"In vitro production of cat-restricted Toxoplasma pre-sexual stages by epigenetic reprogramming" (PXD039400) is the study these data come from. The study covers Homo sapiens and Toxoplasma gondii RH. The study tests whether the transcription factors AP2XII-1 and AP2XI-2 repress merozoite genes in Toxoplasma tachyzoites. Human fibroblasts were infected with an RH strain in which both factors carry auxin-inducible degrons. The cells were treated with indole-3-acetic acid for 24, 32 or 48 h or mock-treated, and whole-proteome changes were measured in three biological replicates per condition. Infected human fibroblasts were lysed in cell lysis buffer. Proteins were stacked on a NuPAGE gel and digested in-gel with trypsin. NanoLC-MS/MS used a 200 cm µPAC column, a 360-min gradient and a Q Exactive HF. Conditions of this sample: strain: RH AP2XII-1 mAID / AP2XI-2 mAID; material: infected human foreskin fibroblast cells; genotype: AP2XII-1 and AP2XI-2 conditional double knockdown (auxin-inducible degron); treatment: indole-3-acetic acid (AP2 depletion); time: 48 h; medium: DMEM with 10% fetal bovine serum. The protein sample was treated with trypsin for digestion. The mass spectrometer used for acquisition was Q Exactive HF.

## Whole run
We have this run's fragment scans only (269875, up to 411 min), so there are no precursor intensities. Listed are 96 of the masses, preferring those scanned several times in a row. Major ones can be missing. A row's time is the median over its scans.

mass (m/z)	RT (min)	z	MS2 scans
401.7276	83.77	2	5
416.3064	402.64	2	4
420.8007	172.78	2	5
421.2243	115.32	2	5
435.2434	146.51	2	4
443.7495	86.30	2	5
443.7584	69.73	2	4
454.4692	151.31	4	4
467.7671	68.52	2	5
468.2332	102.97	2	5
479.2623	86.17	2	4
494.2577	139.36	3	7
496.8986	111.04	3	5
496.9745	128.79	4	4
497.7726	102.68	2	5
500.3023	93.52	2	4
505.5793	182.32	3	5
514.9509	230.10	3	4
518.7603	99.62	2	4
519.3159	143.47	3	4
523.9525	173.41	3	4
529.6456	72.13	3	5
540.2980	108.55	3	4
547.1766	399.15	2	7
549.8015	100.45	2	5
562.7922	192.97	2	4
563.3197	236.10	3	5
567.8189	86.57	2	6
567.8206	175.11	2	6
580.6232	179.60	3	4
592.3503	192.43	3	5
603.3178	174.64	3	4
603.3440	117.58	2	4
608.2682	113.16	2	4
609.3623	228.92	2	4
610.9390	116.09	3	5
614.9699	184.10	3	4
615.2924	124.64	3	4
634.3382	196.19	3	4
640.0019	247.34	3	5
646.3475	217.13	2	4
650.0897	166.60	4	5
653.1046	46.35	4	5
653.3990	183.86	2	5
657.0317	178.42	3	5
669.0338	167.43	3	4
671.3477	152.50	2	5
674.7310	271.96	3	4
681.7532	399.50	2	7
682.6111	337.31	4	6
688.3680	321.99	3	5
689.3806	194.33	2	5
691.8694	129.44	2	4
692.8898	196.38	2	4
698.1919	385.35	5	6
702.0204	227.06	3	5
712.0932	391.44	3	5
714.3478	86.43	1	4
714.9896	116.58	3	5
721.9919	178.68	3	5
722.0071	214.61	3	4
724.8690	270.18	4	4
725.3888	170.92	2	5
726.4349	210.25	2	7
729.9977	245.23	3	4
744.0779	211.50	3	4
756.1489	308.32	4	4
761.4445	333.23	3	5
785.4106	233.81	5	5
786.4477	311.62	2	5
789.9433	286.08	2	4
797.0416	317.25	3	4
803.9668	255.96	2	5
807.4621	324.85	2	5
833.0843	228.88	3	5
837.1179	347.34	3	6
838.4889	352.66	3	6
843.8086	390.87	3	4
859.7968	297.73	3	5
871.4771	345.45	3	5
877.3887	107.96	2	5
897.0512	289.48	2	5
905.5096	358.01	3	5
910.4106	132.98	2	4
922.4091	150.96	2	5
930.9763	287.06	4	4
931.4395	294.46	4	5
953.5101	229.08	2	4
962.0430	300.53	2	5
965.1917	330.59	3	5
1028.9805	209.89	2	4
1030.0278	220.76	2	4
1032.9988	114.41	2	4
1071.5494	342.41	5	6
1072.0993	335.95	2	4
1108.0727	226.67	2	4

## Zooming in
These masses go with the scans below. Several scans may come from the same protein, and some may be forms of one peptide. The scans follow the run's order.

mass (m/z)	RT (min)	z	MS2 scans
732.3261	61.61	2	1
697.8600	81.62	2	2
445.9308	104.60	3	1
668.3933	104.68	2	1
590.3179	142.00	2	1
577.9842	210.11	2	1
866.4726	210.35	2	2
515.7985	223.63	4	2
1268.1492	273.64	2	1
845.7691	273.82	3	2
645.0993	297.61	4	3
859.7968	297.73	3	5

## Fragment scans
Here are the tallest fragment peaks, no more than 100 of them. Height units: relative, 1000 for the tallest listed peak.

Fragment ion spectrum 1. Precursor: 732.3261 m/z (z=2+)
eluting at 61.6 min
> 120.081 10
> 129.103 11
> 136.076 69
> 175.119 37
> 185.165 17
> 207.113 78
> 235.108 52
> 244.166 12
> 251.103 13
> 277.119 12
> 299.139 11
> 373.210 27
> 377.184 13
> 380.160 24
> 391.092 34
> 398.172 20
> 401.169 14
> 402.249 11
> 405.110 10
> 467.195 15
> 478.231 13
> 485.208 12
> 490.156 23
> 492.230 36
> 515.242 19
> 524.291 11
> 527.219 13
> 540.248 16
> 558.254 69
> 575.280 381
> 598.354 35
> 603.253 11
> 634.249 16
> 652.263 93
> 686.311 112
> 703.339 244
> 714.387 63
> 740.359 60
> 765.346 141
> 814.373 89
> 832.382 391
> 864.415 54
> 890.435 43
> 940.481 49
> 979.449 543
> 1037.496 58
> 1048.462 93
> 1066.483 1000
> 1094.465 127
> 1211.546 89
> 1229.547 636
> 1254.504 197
Sequences that fit:
1. AYYSFEQPTSDR (99%)
Protein: 26S proteasome regulatory subunit, putative (BN1205_016350, B9PHD3, Toxoplasma gondii)
What each peak is: imm F 120.081; imm Y 136.076; y1 175.119; a2 207.113; b2 235.108; int YS 251.103; int FE 277.119; b3-H2O 380.160; b3 398.172; int PTSD 401.169; b4-H2O 467.195; y4 478.231; b4 485.208; int YSFE 527.219; y5-NH3 558.254; y5 575.280; y6-NH3 686.311; y6 703.339; y7-H2O 814.373; y7 832.382; y8 979.449; y9 1066.483; y10-H2O 1211.546; y10 1229.547

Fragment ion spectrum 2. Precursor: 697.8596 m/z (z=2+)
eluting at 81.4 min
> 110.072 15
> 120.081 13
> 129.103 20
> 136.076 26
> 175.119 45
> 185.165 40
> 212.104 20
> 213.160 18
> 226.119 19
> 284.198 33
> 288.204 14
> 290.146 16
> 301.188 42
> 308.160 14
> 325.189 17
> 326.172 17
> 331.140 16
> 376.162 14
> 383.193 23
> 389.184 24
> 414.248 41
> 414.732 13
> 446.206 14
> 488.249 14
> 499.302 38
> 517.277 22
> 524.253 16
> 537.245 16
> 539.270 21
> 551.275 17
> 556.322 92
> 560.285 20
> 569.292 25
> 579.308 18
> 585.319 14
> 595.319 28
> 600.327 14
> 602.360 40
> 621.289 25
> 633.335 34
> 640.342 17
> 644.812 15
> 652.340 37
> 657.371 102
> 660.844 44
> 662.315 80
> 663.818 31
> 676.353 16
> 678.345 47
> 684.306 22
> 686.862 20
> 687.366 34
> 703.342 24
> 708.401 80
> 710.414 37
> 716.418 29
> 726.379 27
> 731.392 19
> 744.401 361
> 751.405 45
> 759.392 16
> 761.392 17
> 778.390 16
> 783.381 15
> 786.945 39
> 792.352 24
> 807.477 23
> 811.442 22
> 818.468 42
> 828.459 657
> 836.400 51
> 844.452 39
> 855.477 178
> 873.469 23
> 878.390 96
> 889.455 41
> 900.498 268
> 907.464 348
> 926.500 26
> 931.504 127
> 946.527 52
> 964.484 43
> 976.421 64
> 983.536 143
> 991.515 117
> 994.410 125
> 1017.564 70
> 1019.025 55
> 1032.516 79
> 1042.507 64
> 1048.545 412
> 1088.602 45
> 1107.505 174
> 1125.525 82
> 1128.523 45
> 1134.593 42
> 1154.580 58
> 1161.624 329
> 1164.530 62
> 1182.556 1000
Sequences that fit:
1. VLGW(diox)YSTGPQVR (90%)
Protein: 26S proteasome regulatory subunit, putative (BN1205_016350, B9PHD3, Toxoplasma gondii)
What each peak is: imm Y 136.076; y1 175.119; a2 185.165; b2 213.160; int PQV 325.189; int LGW(diox) 389.184; b4 488.249; y4 499.302; y5 556.322; y6-NH3 640.342; y6 657.371; y7 744.401; y8-H2O 889.455; y8 907.464; y9 1125.525; y10 1182.556

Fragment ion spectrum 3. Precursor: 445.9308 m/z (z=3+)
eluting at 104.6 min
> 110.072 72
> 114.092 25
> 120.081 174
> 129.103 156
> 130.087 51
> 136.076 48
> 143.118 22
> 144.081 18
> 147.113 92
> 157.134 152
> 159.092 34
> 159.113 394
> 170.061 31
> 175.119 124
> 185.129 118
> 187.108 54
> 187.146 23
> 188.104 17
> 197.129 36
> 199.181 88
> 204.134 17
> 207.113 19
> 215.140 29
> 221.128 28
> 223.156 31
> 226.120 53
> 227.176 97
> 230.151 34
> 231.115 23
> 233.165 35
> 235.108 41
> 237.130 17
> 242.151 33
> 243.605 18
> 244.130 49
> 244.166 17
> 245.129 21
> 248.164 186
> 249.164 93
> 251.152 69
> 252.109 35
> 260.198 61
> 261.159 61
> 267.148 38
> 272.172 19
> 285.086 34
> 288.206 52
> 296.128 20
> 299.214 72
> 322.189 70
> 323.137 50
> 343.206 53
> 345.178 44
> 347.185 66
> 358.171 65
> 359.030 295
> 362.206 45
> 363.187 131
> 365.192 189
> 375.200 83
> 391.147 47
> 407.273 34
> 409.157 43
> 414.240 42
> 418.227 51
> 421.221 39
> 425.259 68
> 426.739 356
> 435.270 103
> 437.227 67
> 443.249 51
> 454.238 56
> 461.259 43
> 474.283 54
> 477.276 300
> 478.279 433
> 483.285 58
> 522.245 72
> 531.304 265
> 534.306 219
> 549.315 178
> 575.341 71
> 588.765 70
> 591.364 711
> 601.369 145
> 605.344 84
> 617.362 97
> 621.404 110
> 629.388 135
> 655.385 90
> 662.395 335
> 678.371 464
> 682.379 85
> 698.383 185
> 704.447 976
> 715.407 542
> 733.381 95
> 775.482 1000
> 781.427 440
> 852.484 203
Sequences that fit:
1. SVLALHNLINNK (99%)
Protein: 26S proteasome regulatory subunit, putative (BN1205_016350, B9PHD3, Toxoplasma gondii)
What each peak is: imm H 110.072; y1-H2O 129.103; y1-NH3 130.087; y1 147.113; a2 159.113; b2 187.108; y3^2 188.104; y2-NH3 244.130; y2 261.159; int ALH 322.189; y3-NH3 358.171; int LHN 365.192; y3 375.200; y7-NH3^2 418.227; y7^2 426.739; int LALH 435.270; int LHNL 478.279; y8^2 483.285; y10^2 575.341; y5 601.369; y6-NH3 698.383; y6 715.407; y7 852.484

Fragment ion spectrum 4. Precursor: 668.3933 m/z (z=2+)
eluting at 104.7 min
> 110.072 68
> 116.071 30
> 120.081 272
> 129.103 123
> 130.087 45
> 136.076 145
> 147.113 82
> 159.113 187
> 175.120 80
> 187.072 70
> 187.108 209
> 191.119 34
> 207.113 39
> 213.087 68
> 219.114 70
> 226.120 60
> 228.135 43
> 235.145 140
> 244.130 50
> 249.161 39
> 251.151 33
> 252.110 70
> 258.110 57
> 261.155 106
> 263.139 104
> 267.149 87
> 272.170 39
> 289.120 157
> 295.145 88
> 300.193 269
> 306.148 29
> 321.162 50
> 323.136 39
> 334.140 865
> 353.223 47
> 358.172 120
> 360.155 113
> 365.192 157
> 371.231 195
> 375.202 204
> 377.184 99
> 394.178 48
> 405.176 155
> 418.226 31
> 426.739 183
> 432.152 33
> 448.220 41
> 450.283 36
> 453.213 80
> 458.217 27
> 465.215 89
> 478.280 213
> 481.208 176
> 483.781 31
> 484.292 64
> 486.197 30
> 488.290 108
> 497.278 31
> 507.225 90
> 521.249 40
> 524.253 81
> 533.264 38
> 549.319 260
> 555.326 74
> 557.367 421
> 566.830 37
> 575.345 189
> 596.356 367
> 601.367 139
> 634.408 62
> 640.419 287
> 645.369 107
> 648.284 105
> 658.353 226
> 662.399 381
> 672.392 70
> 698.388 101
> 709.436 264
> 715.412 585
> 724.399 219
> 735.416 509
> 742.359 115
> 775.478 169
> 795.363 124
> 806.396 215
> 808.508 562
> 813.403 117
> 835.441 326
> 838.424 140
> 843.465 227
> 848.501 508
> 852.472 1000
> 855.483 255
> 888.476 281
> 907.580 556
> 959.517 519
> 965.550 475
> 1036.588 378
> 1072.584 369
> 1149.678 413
The same neutral mass as scan 3, at another charge and at about the same time. Recurring here: scan 3's y1, y2, y3, y5, y6, y7, y7^2 and y10^2.
Sequences that fit:
1. SVLALHNLINNK (99%)
Protein: 26S proteasome regulatory subunit, putative (BN1205_016350, B9PHD3, Toxoplasma gondii)
What each peak is: imm H 110.072; y1-H2O 129.103; y1-NH3 130.087; y1 147.113; a2 159.113; b2 187.108; y2-NH3 244.130; y2 261.155; b3 300.193; b4-H2O 353.223; y3-NH3 358.172; int LHN 365.192; b4 371.231; y3 375.202; y7-NH3^2 418.226; y7^2 426.739; int LHNL 478.280; y10-NH3^2 566.830; y10^2 575.345; y5 601.367; y6-NH3 698.388; y6 715.412; b7 735.416; y7-NH3 835.441; b8 848.501; y7 852.472; y8 965.550; y9 1036.588; y10 1149.678

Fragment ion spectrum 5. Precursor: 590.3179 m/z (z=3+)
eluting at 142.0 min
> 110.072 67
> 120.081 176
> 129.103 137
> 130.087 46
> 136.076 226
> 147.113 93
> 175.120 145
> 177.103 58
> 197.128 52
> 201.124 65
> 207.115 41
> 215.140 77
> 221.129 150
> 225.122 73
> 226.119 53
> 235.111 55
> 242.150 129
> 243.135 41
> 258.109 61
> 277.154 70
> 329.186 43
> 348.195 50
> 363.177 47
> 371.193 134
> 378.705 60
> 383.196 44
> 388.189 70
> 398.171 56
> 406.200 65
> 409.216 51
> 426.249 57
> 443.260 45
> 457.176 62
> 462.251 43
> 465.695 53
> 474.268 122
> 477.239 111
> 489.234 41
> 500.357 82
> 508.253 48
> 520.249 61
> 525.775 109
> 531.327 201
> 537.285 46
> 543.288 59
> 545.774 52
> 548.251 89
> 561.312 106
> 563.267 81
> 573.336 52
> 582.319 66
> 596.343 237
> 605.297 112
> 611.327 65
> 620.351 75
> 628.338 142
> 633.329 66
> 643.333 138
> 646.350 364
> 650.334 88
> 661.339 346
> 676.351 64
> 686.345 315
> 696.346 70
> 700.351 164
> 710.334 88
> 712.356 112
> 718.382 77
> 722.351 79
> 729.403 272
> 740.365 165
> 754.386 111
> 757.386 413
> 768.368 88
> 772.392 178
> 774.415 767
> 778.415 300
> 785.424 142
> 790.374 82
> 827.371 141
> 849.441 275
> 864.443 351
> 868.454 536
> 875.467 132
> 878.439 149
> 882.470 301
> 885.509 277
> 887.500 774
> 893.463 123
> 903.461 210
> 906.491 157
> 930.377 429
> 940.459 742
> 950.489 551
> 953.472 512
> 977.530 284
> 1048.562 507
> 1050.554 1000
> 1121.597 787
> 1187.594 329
Sequences that fit:
1. IQEIYAYLQDAANKK at M+1 (99%)
Protein: 26S proteasome regulatory subunit, putative (BN1205_016350, B9PHD3, Toxoplasma gondii)
What each peak is: y1-H2O 129.103; y1-NH3 130.087; imm Y 136.076; y1 147.113; b2-NH3 225.122; b2 242.150; int DAA 258.109; int IYA 348.195; b3 371.193; y7-H2O^2 378.705; int EIY-H2O 388.189; int YAY 398.171; int EIY 406.200; y4-NH3 443.260; int EIYA 477.239; y9^2 525.775; y5 531.327; y10^2 561.312; y6-H2O 628.338; y6 646.350; b6 718.382; y7-NH3 757.386; y7 774.415; y8 887.500; y9 1050.554; y10 1121.597

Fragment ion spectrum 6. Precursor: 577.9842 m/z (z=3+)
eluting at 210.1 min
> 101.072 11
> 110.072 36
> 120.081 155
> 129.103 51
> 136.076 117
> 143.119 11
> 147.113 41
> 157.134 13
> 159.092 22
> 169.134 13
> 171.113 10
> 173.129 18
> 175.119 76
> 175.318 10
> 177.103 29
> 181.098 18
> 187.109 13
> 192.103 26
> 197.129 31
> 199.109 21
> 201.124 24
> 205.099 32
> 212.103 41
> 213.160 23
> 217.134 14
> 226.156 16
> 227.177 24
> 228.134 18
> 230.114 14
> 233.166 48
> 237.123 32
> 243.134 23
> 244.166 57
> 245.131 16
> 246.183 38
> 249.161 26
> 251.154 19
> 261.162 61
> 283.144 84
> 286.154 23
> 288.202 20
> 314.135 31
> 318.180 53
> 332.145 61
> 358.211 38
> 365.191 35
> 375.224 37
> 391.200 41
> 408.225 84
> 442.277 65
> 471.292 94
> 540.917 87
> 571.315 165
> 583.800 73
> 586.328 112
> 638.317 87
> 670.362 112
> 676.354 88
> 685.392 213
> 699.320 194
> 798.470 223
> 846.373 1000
Sequences that fit:
1. YTPNPVYVIVDINPK (99%)
Protein: 26S proteasome regulatory subunit, putative (BN1205_016350, B9PHD3, Toxoplasma gondii)
What each peak is: y1-H2O 129.103; imm Y 136.076; y1 147.113; y2-H2O 226.156; a2 237.123; y2 244.166; y3 358.211; int PNPV 408.225; y4 471.292; y5 586.328; int PNPVYV 670.362; y6 685.392; y7 798.470

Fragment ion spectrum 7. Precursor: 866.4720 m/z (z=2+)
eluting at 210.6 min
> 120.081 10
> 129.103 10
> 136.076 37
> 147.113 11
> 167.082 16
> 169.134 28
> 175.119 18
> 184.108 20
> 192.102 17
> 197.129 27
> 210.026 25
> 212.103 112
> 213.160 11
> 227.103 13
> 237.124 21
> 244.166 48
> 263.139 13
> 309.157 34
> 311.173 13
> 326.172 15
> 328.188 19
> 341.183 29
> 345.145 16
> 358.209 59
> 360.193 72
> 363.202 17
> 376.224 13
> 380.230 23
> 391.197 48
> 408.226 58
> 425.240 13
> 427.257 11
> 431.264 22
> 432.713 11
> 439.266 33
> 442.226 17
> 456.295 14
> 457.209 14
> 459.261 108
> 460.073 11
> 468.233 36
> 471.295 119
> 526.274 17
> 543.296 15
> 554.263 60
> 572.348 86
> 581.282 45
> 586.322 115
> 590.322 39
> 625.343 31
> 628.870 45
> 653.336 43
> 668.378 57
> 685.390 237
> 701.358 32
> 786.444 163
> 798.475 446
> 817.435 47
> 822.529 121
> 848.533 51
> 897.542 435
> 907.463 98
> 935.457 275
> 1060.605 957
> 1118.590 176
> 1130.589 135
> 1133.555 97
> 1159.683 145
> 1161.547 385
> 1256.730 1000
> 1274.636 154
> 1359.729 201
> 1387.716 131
The same neutral mass as scan 6, at another charge and at about the same time. Shared peaks include scan 6's y1, y2, y3, y4, y5, y6 and y7.
Sequences that fit:
1. YTPNPVYVIVDINPK (99%)
Protein: 26S proteasome regulatory subunit, putative (BN1205_016350, B9PHD3, Toxoplasma gondii)
What each peak is: y1-H2O 129.103; imm Y 136.076; y1 147.113; int PV-CO 169.134; int PN-CO 184.108; int PV 197.129; int PN 212.103; int VI 213.160; a2 237.124; y2 244.166; int VY 263.139; int PNP 309.157; int NPV 311.173; int IVD 328.188; y3-NH3 341.183; y3 358.209; int PVY 360.193; int YVI 376.224; int PNPV 408.226; int VIVD 427.257; int PVYV 459.261; y4 471.295; int PVYVI 572.348; y5 586.322; y11^2 628.870; y6 685.390; y7 798.475; y8 897.542; y9 1060.605; y10 1159.683; y11 1256.730

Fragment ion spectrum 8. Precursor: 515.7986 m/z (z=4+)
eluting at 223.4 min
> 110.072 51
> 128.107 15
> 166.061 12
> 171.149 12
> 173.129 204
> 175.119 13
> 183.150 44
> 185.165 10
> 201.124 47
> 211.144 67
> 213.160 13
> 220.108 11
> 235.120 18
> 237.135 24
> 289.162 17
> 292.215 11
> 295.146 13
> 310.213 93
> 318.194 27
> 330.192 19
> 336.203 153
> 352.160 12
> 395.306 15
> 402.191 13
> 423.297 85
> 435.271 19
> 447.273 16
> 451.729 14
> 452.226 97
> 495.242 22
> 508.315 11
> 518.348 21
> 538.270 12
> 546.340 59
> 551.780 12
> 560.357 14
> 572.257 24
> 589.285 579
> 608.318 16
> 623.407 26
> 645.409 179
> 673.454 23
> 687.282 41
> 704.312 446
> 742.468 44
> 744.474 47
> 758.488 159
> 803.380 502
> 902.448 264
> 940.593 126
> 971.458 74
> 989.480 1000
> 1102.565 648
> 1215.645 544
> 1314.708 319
Sequences that fit:
1. TVVVHPIVLLSVVDHYNR (99%)
Protein: 26S proteasome regulatory subunit, putative (BN1205_016350, B9PHD3, Toxoplasma gondii)
What each peak is: imm H 110.072; a2 173.129; y1 175.119; int PI-CO 183.150; int IV-CO 185.165; b2 201.124; int PI 211.144; int IV 213.160; int HP 235.120; int VH 237.135; y2 289.162; y4^2 295.146; int PIV 310.213; int VVH 336.203; int VDH 352.160; y6^2 402.191; int PIVL 423.297; int VVVH 435.271; int VHPI 447.273; y7^2 451.729; y3 452.226; y8^2 495.242; y9^2 551.780; y4-NH3 572.257; y4 589.285; y5-NH3 687.282; y5 704.312; y6 803.380; y7 902.448; b9-H2O 940.593; y8 989.480; y9 1102.565; y10 1215.645; y11 1314.708

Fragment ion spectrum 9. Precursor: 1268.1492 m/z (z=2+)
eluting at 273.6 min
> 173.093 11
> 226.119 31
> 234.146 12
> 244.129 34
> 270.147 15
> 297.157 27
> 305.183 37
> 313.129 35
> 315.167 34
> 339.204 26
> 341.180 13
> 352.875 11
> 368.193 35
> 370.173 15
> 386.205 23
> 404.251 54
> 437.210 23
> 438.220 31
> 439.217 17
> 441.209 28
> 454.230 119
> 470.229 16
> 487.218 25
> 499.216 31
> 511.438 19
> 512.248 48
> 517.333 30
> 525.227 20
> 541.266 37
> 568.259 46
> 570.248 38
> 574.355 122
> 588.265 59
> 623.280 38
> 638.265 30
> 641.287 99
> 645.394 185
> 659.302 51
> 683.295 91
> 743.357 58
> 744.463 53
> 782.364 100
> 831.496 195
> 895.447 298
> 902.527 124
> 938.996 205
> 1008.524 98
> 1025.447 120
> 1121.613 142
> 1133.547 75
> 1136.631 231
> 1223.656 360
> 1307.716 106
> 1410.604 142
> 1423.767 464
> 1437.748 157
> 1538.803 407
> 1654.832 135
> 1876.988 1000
Sequences that fit:
1. TAAAASGEPQLDSLSSFASVAGLVASK (99%)
Protein: 26S proteasome regulatory subunit, putative (BN1205_016350, B9PHD3, Toxoplasma gondii)
What each peak is: b2 173.093; b3-H2O 226.119; y2 234.146; b3 244.129; b4-H2O 297.157; y3 305.183; b4 315.167; int PQL 339.204; b5-H2O 368.193; b5 386.205; y4 404.251; int PQLD 454.230; b7-H2O 512.248; y5 517.333; int PQLDS 541.266; y6 574.355; b8-H2O 641.287; y7 645.394; b8 659.302; y8 744.463; y9 831.496; y10 902.527; y19^2 938.996; y12 1136.631; y13 1223.656; y15 1423.767; y16 1538.803; y19 1876.988

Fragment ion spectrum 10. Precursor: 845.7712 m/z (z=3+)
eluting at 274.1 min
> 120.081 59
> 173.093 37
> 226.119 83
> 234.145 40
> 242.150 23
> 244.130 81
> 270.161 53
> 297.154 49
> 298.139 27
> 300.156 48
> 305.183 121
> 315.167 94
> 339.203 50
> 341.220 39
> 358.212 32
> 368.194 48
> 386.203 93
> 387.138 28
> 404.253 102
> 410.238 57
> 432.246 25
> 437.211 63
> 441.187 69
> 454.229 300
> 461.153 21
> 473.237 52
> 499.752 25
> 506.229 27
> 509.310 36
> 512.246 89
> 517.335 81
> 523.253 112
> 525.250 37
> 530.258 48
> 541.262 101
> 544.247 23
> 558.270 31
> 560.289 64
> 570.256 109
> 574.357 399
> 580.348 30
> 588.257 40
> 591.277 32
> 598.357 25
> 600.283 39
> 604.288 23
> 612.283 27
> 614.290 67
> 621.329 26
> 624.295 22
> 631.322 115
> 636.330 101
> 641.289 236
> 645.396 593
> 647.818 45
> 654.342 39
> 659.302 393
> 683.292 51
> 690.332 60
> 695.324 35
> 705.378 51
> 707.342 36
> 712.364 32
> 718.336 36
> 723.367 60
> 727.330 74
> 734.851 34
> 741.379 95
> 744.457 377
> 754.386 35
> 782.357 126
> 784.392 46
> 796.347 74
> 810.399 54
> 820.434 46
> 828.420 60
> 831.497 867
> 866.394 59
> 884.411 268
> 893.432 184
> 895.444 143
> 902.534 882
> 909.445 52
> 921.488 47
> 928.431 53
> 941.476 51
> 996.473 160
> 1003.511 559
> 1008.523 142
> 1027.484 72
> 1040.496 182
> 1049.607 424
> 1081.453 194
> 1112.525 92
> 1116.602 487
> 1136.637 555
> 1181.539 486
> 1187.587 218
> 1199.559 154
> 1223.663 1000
Same neutral mass as scan 9, at another charge and at about the same time. Recurring here: scan 9's y5, y6, y7, y8, y9, y10, y12 and y13.
Sequences that fit:
1. TAAAASGEPQLDSLSSFASVAGLVASK (99%)
Protein: 26S proteasome regulatory subunit, putative (BN1205_016350, B9PHD3, Toxoplasma gondii)
What each peak is: imm F 120.081; b2 173.093; b3-H2O 226.119; y2 234.145; int QL 242.150; b3 244.130; b4-H2O 297.154; y3 305.183; b4 315.167; int PQL 339.203; int VAGL 341.220; a5 358.212; b5-H2O 368.194; b5 386.203; y4 404.253; int PQLD 454.229; b6 473.237; b7-H2O 512.246; y5 517.335; b7 530.258; int PQLDS 541.262; y6 574.357; b8-H2O 641.289; y7 645.396; b8 659.302; y8 744.457; y9 831.497; b10-H2O 866.394; b10 884.411; y10 902.534; y11 1049.607; b12 1112.525; y12 1136.637; b13-H2O 1181.539; b13 1199.559; y13 1223.663

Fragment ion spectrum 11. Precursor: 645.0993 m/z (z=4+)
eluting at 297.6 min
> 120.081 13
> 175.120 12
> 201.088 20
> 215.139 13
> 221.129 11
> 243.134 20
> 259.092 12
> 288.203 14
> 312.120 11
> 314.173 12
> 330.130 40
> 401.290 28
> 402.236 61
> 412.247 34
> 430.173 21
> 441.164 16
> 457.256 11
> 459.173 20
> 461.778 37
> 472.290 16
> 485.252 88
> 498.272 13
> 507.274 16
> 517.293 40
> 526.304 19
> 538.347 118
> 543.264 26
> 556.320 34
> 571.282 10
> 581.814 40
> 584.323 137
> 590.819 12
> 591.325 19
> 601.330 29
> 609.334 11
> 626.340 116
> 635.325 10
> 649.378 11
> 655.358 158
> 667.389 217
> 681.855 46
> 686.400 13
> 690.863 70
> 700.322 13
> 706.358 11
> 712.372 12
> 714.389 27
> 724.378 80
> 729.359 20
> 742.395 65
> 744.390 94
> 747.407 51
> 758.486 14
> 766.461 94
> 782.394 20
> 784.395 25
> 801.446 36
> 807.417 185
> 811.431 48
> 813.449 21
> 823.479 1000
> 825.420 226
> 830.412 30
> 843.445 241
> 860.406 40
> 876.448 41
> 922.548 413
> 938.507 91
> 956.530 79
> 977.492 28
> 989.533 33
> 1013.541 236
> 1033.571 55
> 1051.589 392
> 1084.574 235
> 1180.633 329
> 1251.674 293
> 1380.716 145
Sequences that fit:
1. TFVHVASTIGALEAEEVGVEHLLR (99%)
Protein: 26S proteasome regulatory subunit, putative (BN1205_016350, B9PHD3, Toxoplasma gondii)
What each peak is: imm F 120.081; y1 175.120; int EA 201.088; int TI 215.139; a2 221.129; b4^2 243.134; int EE 259.092; y2 288.203; int EAE-H2O 312.120; int ALE 314.173; int EAE 330.130; y3 401.290; y7^2 412.247; a4 457.256; int EAEE 459.173; y8^2 461.778; b4 485.252; b10-H2O^2 498.272; b10^2 507.274; y9-H2O^2 517.293; y9^2 526.304; y4 538.347; y10-H2O^2 581.814; b5 584.323; y10^2 590.819; y11^2 626.340; y5-H2O 649.378; b6 655.358; y5 667.389; y12-H2O^2 681.855; y12^2 690.863; b7-H2O 724.378; b7 742.395; y13^2 747.407; y6 766.461; y15^2 811.431; y7 823.479; b8-H2O 825.420; b8 843.445; y8 922.548; b9-H2O 938.507; b9 956.530; b10 1013.541; y9-H2O 1033.571; y9 1051.589; b11 1084.574; y10 1180.633; y11 1251.674; y12 1380.716

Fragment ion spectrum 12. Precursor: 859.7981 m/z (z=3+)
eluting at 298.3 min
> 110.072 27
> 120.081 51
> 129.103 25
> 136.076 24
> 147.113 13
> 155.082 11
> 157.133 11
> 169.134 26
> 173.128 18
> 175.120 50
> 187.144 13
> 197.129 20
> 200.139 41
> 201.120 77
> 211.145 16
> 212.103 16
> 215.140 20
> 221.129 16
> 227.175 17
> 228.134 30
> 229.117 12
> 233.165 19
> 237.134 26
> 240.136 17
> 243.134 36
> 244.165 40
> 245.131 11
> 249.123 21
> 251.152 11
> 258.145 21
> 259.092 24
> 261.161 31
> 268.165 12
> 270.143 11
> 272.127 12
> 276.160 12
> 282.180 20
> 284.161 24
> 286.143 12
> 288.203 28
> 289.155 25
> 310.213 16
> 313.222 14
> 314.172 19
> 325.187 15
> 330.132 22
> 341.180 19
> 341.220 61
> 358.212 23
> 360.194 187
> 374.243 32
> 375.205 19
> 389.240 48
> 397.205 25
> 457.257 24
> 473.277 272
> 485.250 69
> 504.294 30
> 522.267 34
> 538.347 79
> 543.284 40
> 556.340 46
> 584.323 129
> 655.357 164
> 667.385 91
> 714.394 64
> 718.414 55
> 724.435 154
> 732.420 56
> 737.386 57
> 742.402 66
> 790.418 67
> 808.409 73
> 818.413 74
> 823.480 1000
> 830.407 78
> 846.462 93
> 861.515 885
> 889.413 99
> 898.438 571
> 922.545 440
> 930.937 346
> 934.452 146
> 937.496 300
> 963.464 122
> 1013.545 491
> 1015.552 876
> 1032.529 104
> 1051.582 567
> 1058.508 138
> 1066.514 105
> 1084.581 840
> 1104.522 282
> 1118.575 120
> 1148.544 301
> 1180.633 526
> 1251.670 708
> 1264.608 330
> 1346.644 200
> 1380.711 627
The same neutral mass as scan 11, in a different charge state. Shared peaks include that scan's y4, y5, y7, y8, y9, y10, y11 and y12.
Sequences that fit:
1. TFVHVASTIGALEAEEVGVEHLLR (99%)
Protein: 26S proteasome regulatory subunit, putative (BN1205_016350, B9PHD3, Toxoplasma gondii)
What each peak is: imm H 110.072; imm F 120.081; y1 175.120; int TI-CO 187.144; int TI-H2O 197.129; int TI 215.140; a2 221.129; int LL 227.175; int EV 229.117; int VH 237.134; int VAS-H2O 240.136; int LE 243.134; b2 249.123; int HL 251.152; int VAS 258.145; int EE 259.092; y4-NH3^2 261.161; y2 288.203; int ALE 314.172; int EAE 330.132; a4 457.257; b4 485.250; y4 538.347; b5 584.323; b6 655.357; y5 667.385; y7 823.480; y8 922.545; b10 1013.545; y9 1051.582; b11 1084.581; y10 1180.633; y11 1251.670; y12 1380.711

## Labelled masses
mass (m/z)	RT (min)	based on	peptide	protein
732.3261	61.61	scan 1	AYYSFEQPTSDR	26S proteasome regulatory subunit, putative (B9PHD3)
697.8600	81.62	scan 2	VLGW(diox)YSTGPQVR	26S proteasome regulatory subunit, putative (B9PHD3)
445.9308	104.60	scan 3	SVLALHNLINNK	26S proteasome regulatory subunit, putative (B9PHD3)
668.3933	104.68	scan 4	SVLALHNLINNK	26S proteasome regulatory subunit, putative (B9PHD3)
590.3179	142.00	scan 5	IQEIYAYLQDAANKK at M+1	26S proteasome regulatory subunit, putative (B9PHD3)
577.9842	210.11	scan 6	YTPNPVYVIVDINPK	26S proteasome regulatory subunit, putative (B9PHD3)
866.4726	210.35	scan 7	YTPNPVYVIVDINPK	26S proteasome regulatory subunit, putative (B9PHD3)
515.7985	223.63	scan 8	TVVVHPIVLLSVVDHYNR	26S proteasome regulatory subunit, putative (B9PHD3)
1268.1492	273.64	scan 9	TAAAASGEPQLDSLSSFASVAGLVASK	26S proteasome regulatory subunit, putative (B9PHD3)
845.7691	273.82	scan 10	TAAAASGEPQLDSLSSFASVAGLVASK	26S proteasome regulatory subunit, putative (B9PHD3)
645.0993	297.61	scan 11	TFVHVASTIGALEAEEVGVEHLLR	26S proteasome regulatory subunit, putative (B9PHD3)
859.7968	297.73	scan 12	TFVHVASTIGALEAEEVGVEHLLR	26S proteasome regulatory subunit, putative (B9PHD3)

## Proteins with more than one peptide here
- Scans 1, 2, 3, 4, 5, 6, 7, 8, 9, 10, 11 and 12: 8 peptides of 26S proteasome regulatory subunit, putative (BN1205_016350, B9PHD3, Toxoplasma gondii). These scans cover residues 8-52, 117-128, 141-155, 163-174, 179-202, 230-244 and 293-304 of its 343 residues.